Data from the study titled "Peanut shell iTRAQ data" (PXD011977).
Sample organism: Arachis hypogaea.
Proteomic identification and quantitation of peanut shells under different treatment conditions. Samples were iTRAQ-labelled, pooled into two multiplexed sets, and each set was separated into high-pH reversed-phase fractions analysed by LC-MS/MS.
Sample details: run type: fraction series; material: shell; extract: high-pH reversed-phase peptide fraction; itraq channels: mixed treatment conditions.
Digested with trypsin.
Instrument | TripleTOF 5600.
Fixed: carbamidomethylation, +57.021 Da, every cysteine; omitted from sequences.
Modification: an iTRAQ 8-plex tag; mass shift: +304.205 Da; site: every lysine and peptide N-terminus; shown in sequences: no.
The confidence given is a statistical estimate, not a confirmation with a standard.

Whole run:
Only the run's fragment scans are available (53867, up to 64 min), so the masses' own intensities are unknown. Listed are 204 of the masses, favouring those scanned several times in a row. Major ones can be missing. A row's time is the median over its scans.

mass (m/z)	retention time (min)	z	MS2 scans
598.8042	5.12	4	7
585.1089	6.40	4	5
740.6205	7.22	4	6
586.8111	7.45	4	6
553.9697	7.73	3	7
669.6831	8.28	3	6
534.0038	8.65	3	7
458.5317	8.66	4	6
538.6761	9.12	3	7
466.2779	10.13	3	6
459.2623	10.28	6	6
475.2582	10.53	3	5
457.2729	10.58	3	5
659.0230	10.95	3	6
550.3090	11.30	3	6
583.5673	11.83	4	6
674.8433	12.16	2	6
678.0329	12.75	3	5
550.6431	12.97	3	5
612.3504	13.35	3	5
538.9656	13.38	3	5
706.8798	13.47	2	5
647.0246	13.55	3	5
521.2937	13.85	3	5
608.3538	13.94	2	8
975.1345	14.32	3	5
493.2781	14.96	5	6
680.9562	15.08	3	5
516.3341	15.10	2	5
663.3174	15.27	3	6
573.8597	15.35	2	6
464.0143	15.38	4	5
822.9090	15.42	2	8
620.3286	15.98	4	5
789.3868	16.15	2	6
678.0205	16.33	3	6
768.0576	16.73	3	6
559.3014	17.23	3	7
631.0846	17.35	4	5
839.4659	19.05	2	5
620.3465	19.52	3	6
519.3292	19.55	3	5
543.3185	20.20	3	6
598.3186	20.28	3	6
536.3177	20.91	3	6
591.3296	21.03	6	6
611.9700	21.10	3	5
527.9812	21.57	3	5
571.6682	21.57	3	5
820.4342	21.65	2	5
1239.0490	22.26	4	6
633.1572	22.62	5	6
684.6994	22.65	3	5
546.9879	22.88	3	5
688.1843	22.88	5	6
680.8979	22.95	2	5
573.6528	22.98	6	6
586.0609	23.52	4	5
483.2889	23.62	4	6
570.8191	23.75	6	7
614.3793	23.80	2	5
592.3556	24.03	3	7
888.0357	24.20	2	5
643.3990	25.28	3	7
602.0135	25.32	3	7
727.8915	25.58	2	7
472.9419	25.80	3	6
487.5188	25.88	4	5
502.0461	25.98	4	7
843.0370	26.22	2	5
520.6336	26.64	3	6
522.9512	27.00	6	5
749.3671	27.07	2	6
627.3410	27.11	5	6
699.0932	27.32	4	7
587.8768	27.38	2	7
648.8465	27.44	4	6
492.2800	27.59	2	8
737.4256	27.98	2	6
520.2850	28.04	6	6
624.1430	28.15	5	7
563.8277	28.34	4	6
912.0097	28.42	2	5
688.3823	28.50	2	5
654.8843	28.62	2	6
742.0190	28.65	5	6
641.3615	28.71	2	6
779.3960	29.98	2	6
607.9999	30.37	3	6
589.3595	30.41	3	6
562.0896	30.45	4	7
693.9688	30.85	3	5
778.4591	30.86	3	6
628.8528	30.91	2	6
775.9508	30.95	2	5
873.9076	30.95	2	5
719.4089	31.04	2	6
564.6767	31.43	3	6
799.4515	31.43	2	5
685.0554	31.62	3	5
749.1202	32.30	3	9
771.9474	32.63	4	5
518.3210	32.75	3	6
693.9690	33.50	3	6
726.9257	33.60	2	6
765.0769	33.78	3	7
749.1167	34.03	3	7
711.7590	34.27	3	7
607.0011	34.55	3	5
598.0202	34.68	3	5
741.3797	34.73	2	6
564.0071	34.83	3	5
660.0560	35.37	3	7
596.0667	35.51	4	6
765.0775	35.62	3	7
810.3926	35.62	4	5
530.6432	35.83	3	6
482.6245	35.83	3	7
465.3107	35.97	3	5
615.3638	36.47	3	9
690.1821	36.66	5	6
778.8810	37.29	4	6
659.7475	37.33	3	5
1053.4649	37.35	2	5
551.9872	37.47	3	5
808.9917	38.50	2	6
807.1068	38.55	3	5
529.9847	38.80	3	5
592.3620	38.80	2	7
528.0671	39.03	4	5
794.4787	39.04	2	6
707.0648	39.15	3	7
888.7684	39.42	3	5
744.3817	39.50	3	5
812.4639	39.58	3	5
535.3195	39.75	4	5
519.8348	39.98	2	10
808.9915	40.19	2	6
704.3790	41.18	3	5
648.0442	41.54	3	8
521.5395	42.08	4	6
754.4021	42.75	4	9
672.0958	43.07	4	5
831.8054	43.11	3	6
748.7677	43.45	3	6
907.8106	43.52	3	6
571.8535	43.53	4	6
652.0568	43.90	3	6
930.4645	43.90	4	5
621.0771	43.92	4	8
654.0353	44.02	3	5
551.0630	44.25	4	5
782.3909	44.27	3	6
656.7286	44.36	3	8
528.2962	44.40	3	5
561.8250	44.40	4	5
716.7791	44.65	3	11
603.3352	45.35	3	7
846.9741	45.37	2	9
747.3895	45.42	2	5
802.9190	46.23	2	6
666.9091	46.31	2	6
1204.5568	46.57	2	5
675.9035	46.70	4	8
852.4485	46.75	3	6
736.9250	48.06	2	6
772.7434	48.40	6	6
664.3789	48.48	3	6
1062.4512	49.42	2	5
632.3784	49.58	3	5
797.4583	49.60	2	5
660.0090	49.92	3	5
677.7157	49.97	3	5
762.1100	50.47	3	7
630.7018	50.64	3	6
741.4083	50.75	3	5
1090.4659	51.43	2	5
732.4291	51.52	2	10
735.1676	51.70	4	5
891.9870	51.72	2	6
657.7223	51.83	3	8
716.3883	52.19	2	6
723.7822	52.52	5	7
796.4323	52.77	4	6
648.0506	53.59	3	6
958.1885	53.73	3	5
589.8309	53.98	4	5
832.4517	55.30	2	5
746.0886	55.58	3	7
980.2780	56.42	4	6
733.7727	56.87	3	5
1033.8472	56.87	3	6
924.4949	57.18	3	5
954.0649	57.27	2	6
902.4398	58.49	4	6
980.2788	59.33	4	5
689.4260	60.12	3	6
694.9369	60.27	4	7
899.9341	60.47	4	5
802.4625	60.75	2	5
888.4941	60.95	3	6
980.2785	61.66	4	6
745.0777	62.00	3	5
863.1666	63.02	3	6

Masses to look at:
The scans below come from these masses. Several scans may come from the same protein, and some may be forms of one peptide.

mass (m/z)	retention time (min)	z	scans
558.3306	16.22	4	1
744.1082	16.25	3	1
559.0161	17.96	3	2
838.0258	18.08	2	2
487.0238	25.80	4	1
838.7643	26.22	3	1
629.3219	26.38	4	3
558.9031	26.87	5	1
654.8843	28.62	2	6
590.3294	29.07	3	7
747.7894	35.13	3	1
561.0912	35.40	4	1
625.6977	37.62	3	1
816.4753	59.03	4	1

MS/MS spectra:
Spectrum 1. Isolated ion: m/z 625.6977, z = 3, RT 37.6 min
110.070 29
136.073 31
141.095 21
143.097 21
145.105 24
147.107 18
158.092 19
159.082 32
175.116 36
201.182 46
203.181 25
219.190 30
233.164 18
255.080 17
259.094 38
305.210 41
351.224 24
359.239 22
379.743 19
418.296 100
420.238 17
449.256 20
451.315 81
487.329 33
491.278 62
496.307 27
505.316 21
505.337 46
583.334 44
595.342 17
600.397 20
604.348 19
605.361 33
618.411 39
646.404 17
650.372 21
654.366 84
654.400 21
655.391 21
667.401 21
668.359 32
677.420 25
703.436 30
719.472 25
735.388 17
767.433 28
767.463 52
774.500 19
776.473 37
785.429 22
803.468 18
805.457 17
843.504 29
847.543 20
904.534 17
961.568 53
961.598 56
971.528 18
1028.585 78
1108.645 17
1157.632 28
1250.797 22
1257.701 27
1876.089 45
Likeliest peptide: ISITGAGGFIASHIAR [almost certain, 99%]
Source protein: NAD-dependent epimerase/dehydratase domain-containing protein (Ahy_A06g027525, A0A445CNY6)
Peak identities: 175.116 [y1]; 359.239 [y3]; 496.307 [y4]; 583.334 [y5]; 654.366 [y6]; 767.463 [y7]; 971.528 [y9]; 418.296 [b1]; 505.337 [b2]; 618.411 [b3]; 719.472 [b4]; 776.473 [b5]; 904.534 [b7]; 961.568 [b8]; 1108.645 [b9]; 158.092 [y1-NH3]; 449.256 [y8-NH3 2+]; 600.397 [b3-H2O]; 110.070 [Imm-H]; 305.210 [tag ion]

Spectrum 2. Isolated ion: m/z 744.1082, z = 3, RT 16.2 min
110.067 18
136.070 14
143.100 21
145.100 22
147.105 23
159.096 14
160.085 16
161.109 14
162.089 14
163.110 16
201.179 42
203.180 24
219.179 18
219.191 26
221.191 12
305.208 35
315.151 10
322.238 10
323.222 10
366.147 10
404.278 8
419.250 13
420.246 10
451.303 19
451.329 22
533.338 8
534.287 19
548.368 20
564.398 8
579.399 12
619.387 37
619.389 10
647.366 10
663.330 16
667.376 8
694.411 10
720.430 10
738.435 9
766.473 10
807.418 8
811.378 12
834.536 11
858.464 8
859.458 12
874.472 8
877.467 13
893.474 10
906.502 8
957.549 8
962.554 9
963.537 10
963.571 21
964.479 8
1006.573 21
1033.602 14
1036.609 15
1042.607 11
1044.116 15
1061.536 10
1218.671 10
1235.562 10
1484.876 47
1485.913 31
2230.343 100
Likeliest peptide: NDELTVEELKK [highly likely, 90%]
Source protein: anthranilate synthase (Ahy_B03g061937, A0A444ZST1)
Peak identities: 419.250 [b1]; 534.287 [b2]; 663.330 [b3]; 877.467 [b5]; 619.387 [y5-NH3 2+]; 859.458 [b5-H2O]; 738.435 [precursor-NH3 3+]

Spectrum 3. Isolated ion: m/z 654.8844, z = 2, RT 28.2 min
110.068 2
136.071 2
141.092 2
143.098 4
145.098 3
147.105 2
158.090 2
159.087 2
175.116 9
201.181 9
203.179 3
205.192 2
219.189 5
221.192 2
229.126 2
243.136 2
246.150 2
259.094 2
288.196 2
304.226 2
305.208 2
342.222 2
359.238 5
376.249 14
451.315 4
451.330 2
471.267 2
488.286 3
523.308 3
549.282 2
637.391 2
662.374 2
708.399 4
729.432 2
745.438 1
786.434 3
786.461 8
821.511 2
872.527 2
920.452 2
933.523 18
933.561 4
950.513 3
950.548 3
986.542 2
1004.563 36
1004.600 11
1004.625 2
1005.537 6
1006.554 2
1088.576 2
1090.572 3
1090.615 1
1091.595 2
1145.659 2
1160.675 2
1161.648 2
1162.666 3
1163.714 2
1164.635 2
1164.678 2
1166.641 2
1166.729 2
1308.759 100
Likeliest peptide: AFGGALELAR [almost certain, 99%]
Source protein: Xylulose kinase (Ahy_A07g033302, A0A445C8W8)
Peak identities: 175.116 [y1]; 359.238 [y3]; 488.286 [y4]; 729.432 [y7]; 786.434 [y8]; 933.523 [y9]; 376.249 [b1]; 523.308 [b2]; 708.399 [b5]; 950.513 [b7]; 158.090 [y1-NH3]; 229.126 [y2-NH3]; 1308.759 [precursor]

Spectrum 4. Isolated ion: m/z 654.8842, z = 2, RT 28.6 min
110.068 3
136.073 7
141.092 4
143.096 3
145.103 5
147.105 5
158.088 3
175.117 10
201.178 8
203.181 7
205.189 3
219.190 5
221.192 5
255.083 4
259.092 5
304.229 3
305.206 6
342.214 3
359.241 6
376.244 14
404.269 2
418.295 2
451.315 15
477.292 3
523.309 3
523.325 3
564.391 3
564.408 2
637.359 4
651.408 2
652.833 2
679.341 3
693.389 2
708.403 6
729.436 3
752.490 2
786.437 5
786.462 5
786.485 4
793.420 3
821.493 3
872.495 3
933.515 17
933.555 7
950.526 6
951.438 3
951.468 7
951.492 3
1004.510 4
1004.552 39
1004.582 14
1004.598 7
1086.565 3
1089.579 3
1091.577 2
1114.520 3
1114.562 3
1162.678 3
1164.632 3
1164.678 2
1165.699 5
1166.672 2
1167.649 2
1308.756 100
The same precursor as scan 3 and at about the same time. The peaks in common include that scan's b1, b5, b7, y1, y3, y7, y8 and y9.
Likeliest peptide: AFGGALELAR [almost certain, 99%]
Source protein: Xylulose kinase (Ahy_A07g033302, A0A445C8W8)
Peak identities: 175.117 [y1]; 359.241 [y3]; 729.436 [y7]; 786.437 [y8]; 933.515 [y9]; 376.244 [b1]; 523.325 [b2]; 637.359 [b4]; 708.403 [b5]; 821.493 [b6]; 950.526 [b7]; 342.214 [y3-NH3]; 1308.756 [precursor]

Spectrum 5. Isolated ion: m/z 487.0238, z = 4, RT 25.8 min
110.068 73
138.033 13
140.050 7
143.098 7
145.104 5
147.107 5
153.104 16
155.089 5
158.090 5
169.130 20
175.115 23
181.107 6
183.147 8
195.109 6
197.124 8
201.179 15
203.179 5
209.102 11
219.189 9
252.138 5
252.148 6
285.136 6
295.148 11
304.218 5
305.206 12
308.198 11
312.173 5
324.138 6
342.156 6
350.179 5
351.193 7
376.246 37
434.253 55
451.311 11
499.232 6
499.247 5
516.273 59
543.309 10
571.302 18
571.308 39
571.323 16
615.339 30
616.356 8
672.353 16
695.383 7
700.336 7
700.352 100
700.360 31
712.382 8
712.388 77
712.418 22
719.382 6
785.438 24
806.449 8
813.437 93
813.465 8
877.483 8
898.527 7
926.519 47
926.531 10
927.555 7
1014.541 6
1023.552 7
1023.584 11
Likeliest peptide: EHEILPPLPVGFHR [highly likely, 90%]
Source protein: Xylulose kinase (Ahy_A07g033302, A0A445C8W8)
Peak identities: 175.115 [y1]; 312.173 [y2]; 516.273 [y4]; 615.339 [y5]; 712.388 [y6]; 434.253 [b1]; 571.308 [b2]; 700.360 [b3]; 813.437 [b4]; 926.519 [b5]; 1023.584 [b6]; 158.090 [y1-NH3]; 295.148 [y2-NH3]; 499.247 [y4-NH3]; 543.309 [a2]; 672.353 [a3]; 785.438 [a4]; 898.527 [a5]; 308.198 [int(LPP)]; 342.156 [int(GFH)]

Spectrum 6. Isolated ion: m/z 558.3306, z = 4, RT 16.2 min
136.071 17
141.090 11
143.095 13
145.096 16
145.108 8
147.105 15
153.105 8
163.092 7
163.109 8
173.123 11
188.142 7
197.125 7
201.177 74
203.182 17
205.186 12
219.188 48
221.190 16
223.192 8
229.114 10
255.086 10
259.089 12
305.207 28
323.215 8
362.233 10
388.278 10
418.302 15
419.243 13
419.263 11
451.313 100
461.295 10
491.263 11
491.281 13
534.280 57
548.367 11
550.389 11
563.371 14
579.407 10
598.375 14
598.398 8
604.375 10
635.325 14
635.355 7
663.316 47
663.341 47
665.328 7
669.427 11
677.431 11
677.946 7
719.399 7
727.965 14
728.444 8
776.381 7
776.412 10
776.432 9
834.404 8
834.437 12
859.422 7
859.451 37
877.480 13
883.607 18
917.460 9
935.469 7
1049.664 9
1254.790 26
Likeliest peptide: NDELTVEELKK [almost certain, 99%]
Source protein: anthranilate synthase (Ahy_B03g061937, A0A444ZST1)
Peak identities: 451.313 [y1]; 883.607 [y2]; 563.371 [y4 2+]; 1254.790 [y5]; 677.431 [y6 2+]; 727.965 [y7 2+]; 419.263 [b1]; 534.280 [b2]; 663.316 [b3]; 776.412 [b4]; 859.451 [b5-H2O]; 635.325 [a3]

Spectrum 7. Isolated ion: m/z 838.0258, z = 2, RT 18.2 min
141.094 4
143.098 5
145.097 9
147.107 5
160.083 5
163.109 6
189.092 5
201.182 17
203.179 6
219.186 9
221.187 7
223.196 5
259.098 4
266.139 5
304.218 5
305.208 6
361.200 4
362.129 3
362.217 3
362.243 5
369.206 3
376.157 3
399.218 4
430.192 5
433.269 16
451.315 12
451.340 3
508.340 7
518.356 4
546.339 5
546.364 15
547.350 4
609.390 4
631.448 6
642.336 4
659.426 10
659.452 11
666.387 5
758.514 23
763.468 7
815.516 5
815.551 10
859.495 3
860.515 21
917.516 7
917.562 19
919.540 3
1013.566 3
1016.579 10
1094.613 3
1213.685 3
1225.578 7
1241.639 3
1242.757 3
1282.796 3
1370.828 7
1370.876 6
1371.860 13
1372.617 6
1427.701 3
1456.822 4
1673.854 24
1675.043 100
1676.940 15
Likeliest peptide: GALLVGPPGTGK [almost certain, 99%]
Source protein: AAA+ ATPase domain-containing protein (Ahy_A03g016729, A0A445E465)
Peak identities: 451.315 [y1]; 508.340 [y2]; 609.390 [y3]; 763.468 [y5]; 860.515 [y6]; 1242.757 [y10]; 433.269 [b2]; 546.364 [b3]; 659.452 [b4]; 758.514 [b5]; 815.516 [b6]; 518.356 [a3]; 631.448 [a4]; 1675.043 [precursor]

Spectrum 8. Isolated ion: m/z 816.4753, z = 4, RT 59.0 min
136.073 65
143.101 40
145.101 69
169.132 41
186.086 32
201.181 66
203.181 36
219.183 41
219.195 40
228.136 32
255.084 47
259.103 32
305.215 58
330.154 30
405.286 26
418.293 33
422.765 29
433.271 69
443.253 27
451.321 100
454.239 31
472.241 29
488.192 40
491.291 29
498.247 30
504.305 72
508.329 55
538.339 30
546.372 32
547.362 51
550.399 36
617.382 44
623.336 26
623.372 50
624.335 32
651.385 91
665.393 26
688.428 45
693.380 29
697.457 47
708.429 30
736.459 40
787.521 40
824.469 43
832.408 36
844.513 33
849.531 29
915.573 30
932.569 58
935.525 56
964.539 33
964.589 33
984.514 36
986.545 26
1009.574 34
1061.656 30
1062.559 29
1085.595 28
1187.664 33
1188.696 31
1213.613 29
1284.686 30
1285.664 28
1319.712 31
Likeliest peptide: LQAAVGASGGAMIIAGTSEVILNHFVK [highly likely, 90%]
Source protein: Glutathione hydrolase (Ahy_A10g050122, A0A445B8M8)
Peak identities: 451.321 [y1]; 697.457 [y3]; 1061.656 [y6]; 824.469 [y12 2+]; 418.293 [b1]; 617.382 [b3]; 688.428 [b4]; 844.513 [b6]; 915.573 [b7]; 1187.664 [b11]; 305.215 [tag ion]

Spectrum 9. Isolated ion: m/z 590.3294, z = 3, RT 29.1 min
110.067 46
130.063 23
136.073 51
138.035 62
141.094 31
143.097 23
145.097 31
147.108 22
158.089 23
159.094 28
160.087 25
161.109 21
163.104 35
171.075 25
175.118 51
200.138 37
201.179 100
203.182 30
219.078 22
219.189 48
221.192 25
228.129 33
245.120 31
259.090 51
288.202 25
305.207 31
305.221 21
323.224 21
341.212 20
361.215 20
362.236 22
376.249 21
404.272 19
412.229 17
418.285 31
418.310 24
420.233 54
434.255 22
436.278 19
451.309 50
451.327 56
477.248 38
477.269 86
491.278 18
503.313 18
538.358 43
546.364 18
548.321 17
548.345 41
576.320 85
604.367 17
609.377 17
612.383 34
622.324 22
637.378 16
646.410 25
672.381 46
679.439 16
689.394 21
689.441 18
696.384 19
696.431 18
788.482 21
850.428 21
Likeliest peptide: EGMLDLGHPLLNR [more likely than not, 65%]
Source protein: Outer envelope pore protein 16-2, chloroplastic (Ahy_B04g070151, A0A444ZF61), if the peptide is right
Peak identities: 175.118 [y1]; 612.383 [y5]; 434.255 [b1]; 491.278 [b2]; 622.324 [b3]; 850.428 [b5]

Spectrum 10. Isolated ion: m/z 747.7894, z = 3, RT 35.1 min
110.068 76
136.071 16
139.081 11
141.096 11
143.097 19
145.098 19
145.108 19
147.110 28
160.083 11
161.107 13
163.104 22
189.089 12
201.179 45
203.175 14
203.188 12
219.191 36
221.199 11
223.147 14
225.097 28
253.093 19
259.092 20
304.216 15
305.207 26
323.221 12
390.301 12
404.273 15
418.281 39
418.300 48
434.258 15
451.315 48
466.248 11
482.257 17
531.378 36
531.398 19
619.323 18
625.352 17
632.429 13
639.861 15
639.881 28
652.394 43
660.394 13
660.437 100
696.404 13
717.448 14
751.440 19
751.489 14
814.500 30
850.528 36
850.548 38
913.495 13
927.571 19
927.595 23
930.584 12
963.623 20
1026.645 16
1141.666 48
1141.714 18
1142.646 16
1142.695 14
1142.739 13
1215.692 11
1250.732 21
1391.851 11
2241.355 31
Likeliest peptide: LLEPGLVDHIVVSNK [almost certain, 99%]
Source protein: AAA+ ATPase domain-containing protein (Ahy_A03g016729, A0A445E465)
Peak identities: 451.315 [y1]; 652.394 [y3]; 850.528 [y5]; 963.623 [y6]; 1215.692 [y8]; 418.300 [b1]; 531.378 [b2]; 660.437 [b3]; 814.500 [b5]; 927.571 [b6]; 1026.645 [b7]; 1141.666 [b8]; 639.881 [b9 2+]; 696.404 [b10 2+]; 390.301 [a1]; 632.429 [a3]; 482.257 [int(PGLVD)]

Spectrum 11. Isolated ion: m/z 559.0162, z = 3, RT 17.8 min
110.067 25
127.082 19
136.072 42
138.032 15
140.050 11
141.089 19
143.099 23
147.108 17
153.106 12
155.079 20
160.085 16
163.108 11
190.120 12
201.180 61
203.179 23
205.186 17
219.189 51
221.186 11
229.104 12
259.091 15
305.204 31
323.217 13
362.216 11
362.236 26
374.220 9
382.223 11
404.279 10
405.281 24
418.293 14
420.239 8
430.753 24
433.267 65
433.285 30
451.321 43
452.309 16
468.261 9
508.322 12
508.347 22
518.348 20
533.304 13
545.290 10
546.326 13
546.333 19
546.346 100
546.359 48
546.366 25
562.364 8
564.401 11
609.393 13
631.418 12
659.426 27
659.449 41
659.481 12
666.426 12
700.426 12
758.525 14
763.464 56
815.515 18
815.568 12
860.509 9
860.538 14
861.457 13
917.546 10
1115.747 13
The same neutral mass as scan 7, in a different charge state and at about the same time. Shared peaks include scan 7's b4, b5, b6, y1, y2, y3, y5 and y6.
Likeliest peptide: GALLVGPPGTGK [almost certain, 99%]
Source protein: AAA+ ATPase domain-containing protein (Ahy_A03g016729, A0A445E465)
Peak identities: 451.321 [y1]; 508.347 [y2]; 609.393 [y3]; 305.204 [y3 2+]; 763.464 [y5]; 860.509 [y6]; 430.753 [y6 2+]; 917.546 [y7]; 362.236 [b1]; 433.267 [b2]; 546.359 [b3]; 659.449 [b4]; 758.525 [b5]; 815.515 [b6]; 405.281 [a2]

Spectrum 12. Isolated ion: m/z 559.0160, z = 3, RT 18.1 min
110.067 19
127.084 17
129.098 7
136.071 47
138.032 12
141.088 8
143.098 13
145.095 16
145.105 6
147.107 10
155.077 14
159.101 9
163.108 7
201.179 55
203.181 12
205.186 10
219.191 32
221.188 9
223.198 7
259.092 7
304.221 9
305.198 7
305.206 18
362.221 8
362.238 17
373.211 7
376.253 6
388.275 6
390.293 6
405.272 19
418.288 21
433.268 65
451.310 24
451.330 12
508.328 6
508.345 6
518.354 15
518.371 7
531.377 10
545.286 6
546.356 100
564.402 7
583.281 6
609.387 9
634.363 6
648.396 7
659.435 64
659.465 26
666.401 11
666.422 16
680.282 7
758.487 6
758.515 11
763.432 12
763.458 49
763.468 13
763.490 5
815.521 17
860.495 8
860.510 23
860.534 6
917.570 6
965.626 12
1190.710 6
The same precursor as scan 11 and at about the same time. Shared peaks include scan 11's b5, b6, y1, y2, y3, y3 2+, y5 and y6.
Likeliest peptide: GALLVGPPGTGK [almost certain, 99%]
Source protein: AAA+ ATPase domain-containing protein (Ahy_A03g016729, A0A445E465)
Peak identities: 451.310 [y1]; 508.345 [y2]; 609.387 [y3]; 305.198 [y3 2+]; 666.401 [y4]; 763.458 [y5]; 860.510 [y6]; 362.238 [b1]; 433.268 [b2]; 546.356 [b3]; 659.435 [b4]; 758.515 [b5]; 815.521 [b6]; 648.396 [y4-H2O]; 405.272 [a2]; 518.354 [a3]

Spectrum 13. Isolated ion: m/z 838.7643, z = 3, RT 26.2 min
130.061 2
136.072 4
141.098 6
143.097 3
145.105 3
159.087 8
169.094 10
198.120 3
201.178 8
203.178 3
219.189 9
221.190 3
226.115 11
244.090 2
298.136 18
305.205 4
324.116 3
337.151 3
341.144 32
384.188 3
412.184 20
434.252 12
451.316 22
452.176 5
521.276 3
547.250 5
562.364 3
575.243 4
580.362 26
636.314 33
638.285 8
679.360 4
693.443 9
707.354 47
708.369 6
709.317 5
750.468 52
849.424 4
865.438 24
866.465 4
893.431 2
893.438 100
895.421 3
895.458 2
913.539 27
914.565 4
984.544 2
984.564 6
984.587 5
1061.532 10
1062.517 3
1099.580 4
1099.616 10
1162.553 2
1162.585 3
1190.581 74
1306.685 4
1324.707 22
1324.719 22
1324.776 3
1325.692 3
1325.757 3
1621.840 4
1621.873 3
Likeliest peptide: ESDAWPAEPQDAYGLEK [almost certain, 99%]
Source protein: NAD-dependent epimerase/dehydratase domain-containing protein (Ahy_A06g027525, A0A445CNY6)
Peak identities: 451.316 [y1]; 580.362 [y2]; 693.443 [y3]; 750.468 [y4]; 913.539 [y5]; 984.564 [y6]; 1099.580 [y7]; 1324.707 [y9]; 1621.840 [y12]; 434.252 [b1]; 636.314 [b3]; 707.354 [b4]; 893.431 [b5]; 1061.532 [b7]; 1190.581 [b8]; 1306.685 [y9-H2O]; 895.458 [y13-H2O 2+]; 679.360 [a4]; 865.438 [a5]; 341.144 [int(PQD)]; 412.184 [int(PQDA)]; 575.243 [int(PQDAY)]

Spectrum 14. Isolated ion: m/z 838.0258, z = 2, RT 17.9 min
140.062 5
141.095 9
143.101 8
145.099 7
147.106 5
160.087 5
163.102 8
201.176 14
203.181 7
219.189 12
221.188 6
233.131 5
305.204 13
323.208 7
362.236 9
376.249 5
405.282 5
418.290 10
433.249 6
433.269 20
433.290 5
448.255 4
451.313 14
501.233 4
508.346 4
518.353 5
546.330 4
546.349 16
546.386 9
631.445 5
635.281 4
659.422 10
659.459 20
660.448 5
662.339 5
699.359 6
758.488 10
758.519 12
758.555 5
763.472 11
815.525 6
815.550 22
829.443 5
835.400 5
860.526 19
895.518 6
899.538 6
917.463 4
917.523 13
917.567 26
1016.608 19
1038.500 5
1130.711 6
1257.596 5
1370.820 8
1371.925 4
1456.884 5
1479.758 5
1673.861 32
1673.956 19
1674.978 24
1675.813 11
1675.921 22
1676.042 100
The same precursor as scan 7 and at about the same time. The peaks in common include that scan's b2, b5, b6, y1, y2, y5 and y6.
Likeliest peptide: GALLVGPPGTGK [almost certain, 99%]
Source protein: AAA+ ATPase domain-containing protein (Ahy_A03g016729, A0A445E465)
Peak identities: 451.313 [y1]; 508.346 [y2]; 763.472 [y5]; 860.526 [y6]; 917.523 [y7]; 1016.608 [y8]; 362.236 [b1]; 433.269 [b2]; 546.349 [b3]; 758.519 [b5]; 815.525 [b6]; 899.538 [y7-H2O]; 405.282 [a2]; 518.353 [a3]

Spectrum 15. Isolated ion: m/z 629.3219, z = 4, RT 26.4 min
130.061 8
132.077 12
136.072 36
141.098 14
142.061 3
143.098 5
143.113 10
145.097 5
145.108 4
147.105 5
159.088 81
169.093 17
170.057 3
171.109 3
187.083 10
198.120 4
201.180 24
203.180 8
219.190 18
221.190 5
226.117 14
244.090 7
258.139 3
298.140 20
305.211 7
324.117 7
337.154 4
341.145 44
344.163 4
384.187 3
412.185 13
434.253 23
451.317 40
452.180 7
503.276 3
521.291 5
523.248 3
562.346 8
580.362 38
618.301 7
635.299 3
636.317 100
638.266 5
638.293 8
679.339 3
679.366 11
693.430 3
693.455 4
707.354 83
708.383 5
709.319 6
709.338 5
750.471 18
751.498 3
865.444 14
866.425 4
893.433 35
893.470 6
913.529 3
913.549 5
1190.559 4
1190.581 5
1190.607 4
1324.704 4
The same neutral mass as scan 13, in a different charge state and at about the same time. Shared peaks include that scan's b5, b8, y1, y2, y3, y4, y5 and y9.
Likeliest peptide: ESDAWPAEPQDAYGLEK [almost certain, 99%]
Source protein: NAD-dependent epimerase/dehydratase domain-containing protein (Ahy_A06g027525, A0A445CNY6)
Peak identities: 451.317 [y1]; 580.362 [y2]; 693.455 [y3]; 750.471 [y4]; 913.529 [y5]; 1324.704 [y9]; 434.253 [b1]; 521.291 [b2]; 636.317 [b3]; 707.354 [b4]; 893.433 [b5]; 1190.559 [b8]; 562.346 [y2-H2O]; 503.276 [b2-H2O]; 618.301 [b3-H2O]; 865.444 [a5]; 298.140 [int(PAE)]; 341.145 [int(PQD)]; 412.185 [int(PQDA)]; 305.211 [tag ion]

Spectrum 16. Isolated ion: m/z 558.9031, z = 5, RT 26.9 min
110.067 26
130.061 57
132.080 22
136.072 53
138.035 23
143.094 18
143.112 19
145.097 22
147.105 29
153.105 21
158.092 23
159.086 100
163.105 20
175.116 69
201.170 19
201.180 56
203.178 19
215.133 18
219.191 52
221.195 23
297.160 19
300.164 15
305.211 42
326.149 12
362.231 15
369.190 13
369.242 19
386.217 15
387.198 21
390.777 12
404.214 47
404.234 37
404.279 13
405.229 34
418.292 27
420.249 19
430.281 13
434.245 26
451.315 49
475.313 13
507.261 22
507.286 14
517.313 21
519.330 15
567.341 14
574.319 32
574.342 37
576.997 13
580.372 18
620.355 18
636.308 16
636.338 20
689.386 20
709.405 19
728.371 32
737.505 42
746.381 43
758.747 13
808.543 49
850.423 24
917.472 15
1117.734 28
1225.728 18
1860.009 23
Likeliest peptide: KAITSADRFEMWGDGLQTR [highly likely, 90%]
Source protein: NAD-dependent epimerase/dehydratase domain-containing protein (Ahy_A06g027525, A0A445CNY6)
Peak identities: 175.116 [y1]; 517.313 [y4]; 746.381 [y7]; 737.505 [b1]; 808.543 [b2]; 620.355 [b11 3+]; 158.092 [y1-NH3]; 386.217 [y3-H2O]; 387.198 [y3-NH3]; 728.371 [y7-H2O]; 305.211 [tag ion]

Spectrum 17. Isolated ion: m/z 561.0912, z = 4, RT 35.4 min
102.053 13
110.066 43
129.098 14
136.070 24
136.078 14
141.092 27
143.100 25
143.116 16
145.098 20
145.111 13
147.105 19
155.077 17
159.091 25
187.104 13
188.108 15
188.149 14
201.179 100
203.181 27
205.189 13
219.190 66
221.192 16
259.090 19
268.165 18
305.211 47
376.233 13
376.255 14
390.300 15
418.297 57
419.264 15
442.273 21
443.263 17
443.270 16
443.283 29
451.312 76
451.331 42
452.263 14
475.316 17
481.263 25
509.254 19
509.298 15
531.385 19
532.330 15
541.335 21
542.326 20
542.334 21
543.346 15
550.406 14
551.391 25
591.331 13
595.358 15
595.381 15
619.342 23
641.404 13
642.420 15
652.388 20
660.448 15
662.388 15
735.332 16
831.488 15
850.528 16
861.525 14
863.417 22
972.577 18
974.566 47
Same neutral mass as scan 10, in a different charge state and at about the same time. The peaks in common include scan 10's b1, b2, y1, y3 and y5.
Likeliest peptide: LLEPGLVDHIVVSNK [highly likely, 90%]
Source protein: AAA+ ATPase domain-containing protein (Ahy_A03g016729, A0A445E465)
Peak identities: 451.312 [y1]; 652.388 [y3]; 376.233 [y4 2+]; 850.528 [y5]; 418.297 [b1]; 531.385 [b2]; 542.326 [y7-NH3 2+]; 642.420 [b3-H2O]; 390.300 [a1]; 305.211 [tag ion]

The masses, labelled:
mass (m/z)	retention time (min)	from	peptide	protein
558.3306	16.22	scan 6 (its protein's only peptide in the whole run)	NDELTVEELKK	anthranilate synthase (A0A444ZST1) (rests on one peptide)
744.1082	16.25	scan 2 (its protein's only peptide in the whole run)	NDELTVEELKK	anthranilate synthase (A0A444ZST1) (rests on one peptide)
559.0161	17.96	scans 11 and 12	GALLVGPPGTGK	AAA+ ATPase domain-containing protein (A0A445E465)
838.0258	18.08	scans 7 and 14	GALLVGPPGTGK	AAA+ ATPase domain-containing protein (A0A445E465)
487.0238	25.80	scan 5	EHEILPPLPVGFHR	Xylulose kinase (A0A445C8W8)
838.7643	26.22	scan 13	ESDAWPAEPQDAYGLEK	NAD-dependent epimerase/dehydratase domain-containing protein (A0A445CNY6)
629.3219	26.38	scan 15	ESDAWPAEPQDAYGLEK	NAD-dependent epimerase/dehydratase domain-containing protein (A0A445CNY6)
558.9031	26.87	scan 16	KAITSADRFEMWGDGLQTR	NAD-dependent epimerase/dehydratase domain-containing protein (A0A445CNY6)
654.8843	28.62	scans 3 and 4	AFGGALELAR	Xylulose kinase (A0A445C8W8)
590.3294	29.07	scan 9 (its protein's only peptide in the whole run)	EGMLDLGHPLLNR (uncertain)	Outer envelope pore protein 16-2, chloroplastic (A0A444ZF61), if the peptide is right (rests on one peptide)
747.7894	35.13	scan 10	LLEPGLVDHIVVSNK	AAA+ ATPase domain-containing protein (A0A445E465)
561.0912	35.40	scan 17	LLEPGLVDHIVVSNK	AAA+ ATPase domain-containing protein (A0A445E465)
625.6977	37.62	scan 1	ISITGAGGFIASHIAR	NAD-dependent epimerase/dehydratase domain-containing protein (A0A445CNY6)
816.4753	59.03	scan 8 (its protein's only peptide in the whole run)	LQAAVGASGGAMIIAGTSEVILNHFVK	Glutathione hydrolase (A0A445B8M8) (rests on one peptide)

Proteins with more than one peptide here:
- Scans 1, 13, 15 and 16: 3 peptides of NAD-dependent epimerase/dehydratase domain-containing protein (Ahy_A06g027525, A0A445CNY6). These scans cover residues 30-45, 161-177 and 224-242 of its 376 residues.
- Scans 3, 4 and 5: 2 peptides of Xylulose kinase (Ahy_A07g033302, A0A445C8W8). These scans cover residues 156-165 and 384-397 of its 559 residues.
- Scans 7, 10, 11, 12, 14 and 17: 2 peptides of AAA+ ATPase domain-containing protein (Ahy_A03g016729, A0A445E465). These scans cover residues 170-184 and 642-653 of its 1095 residues.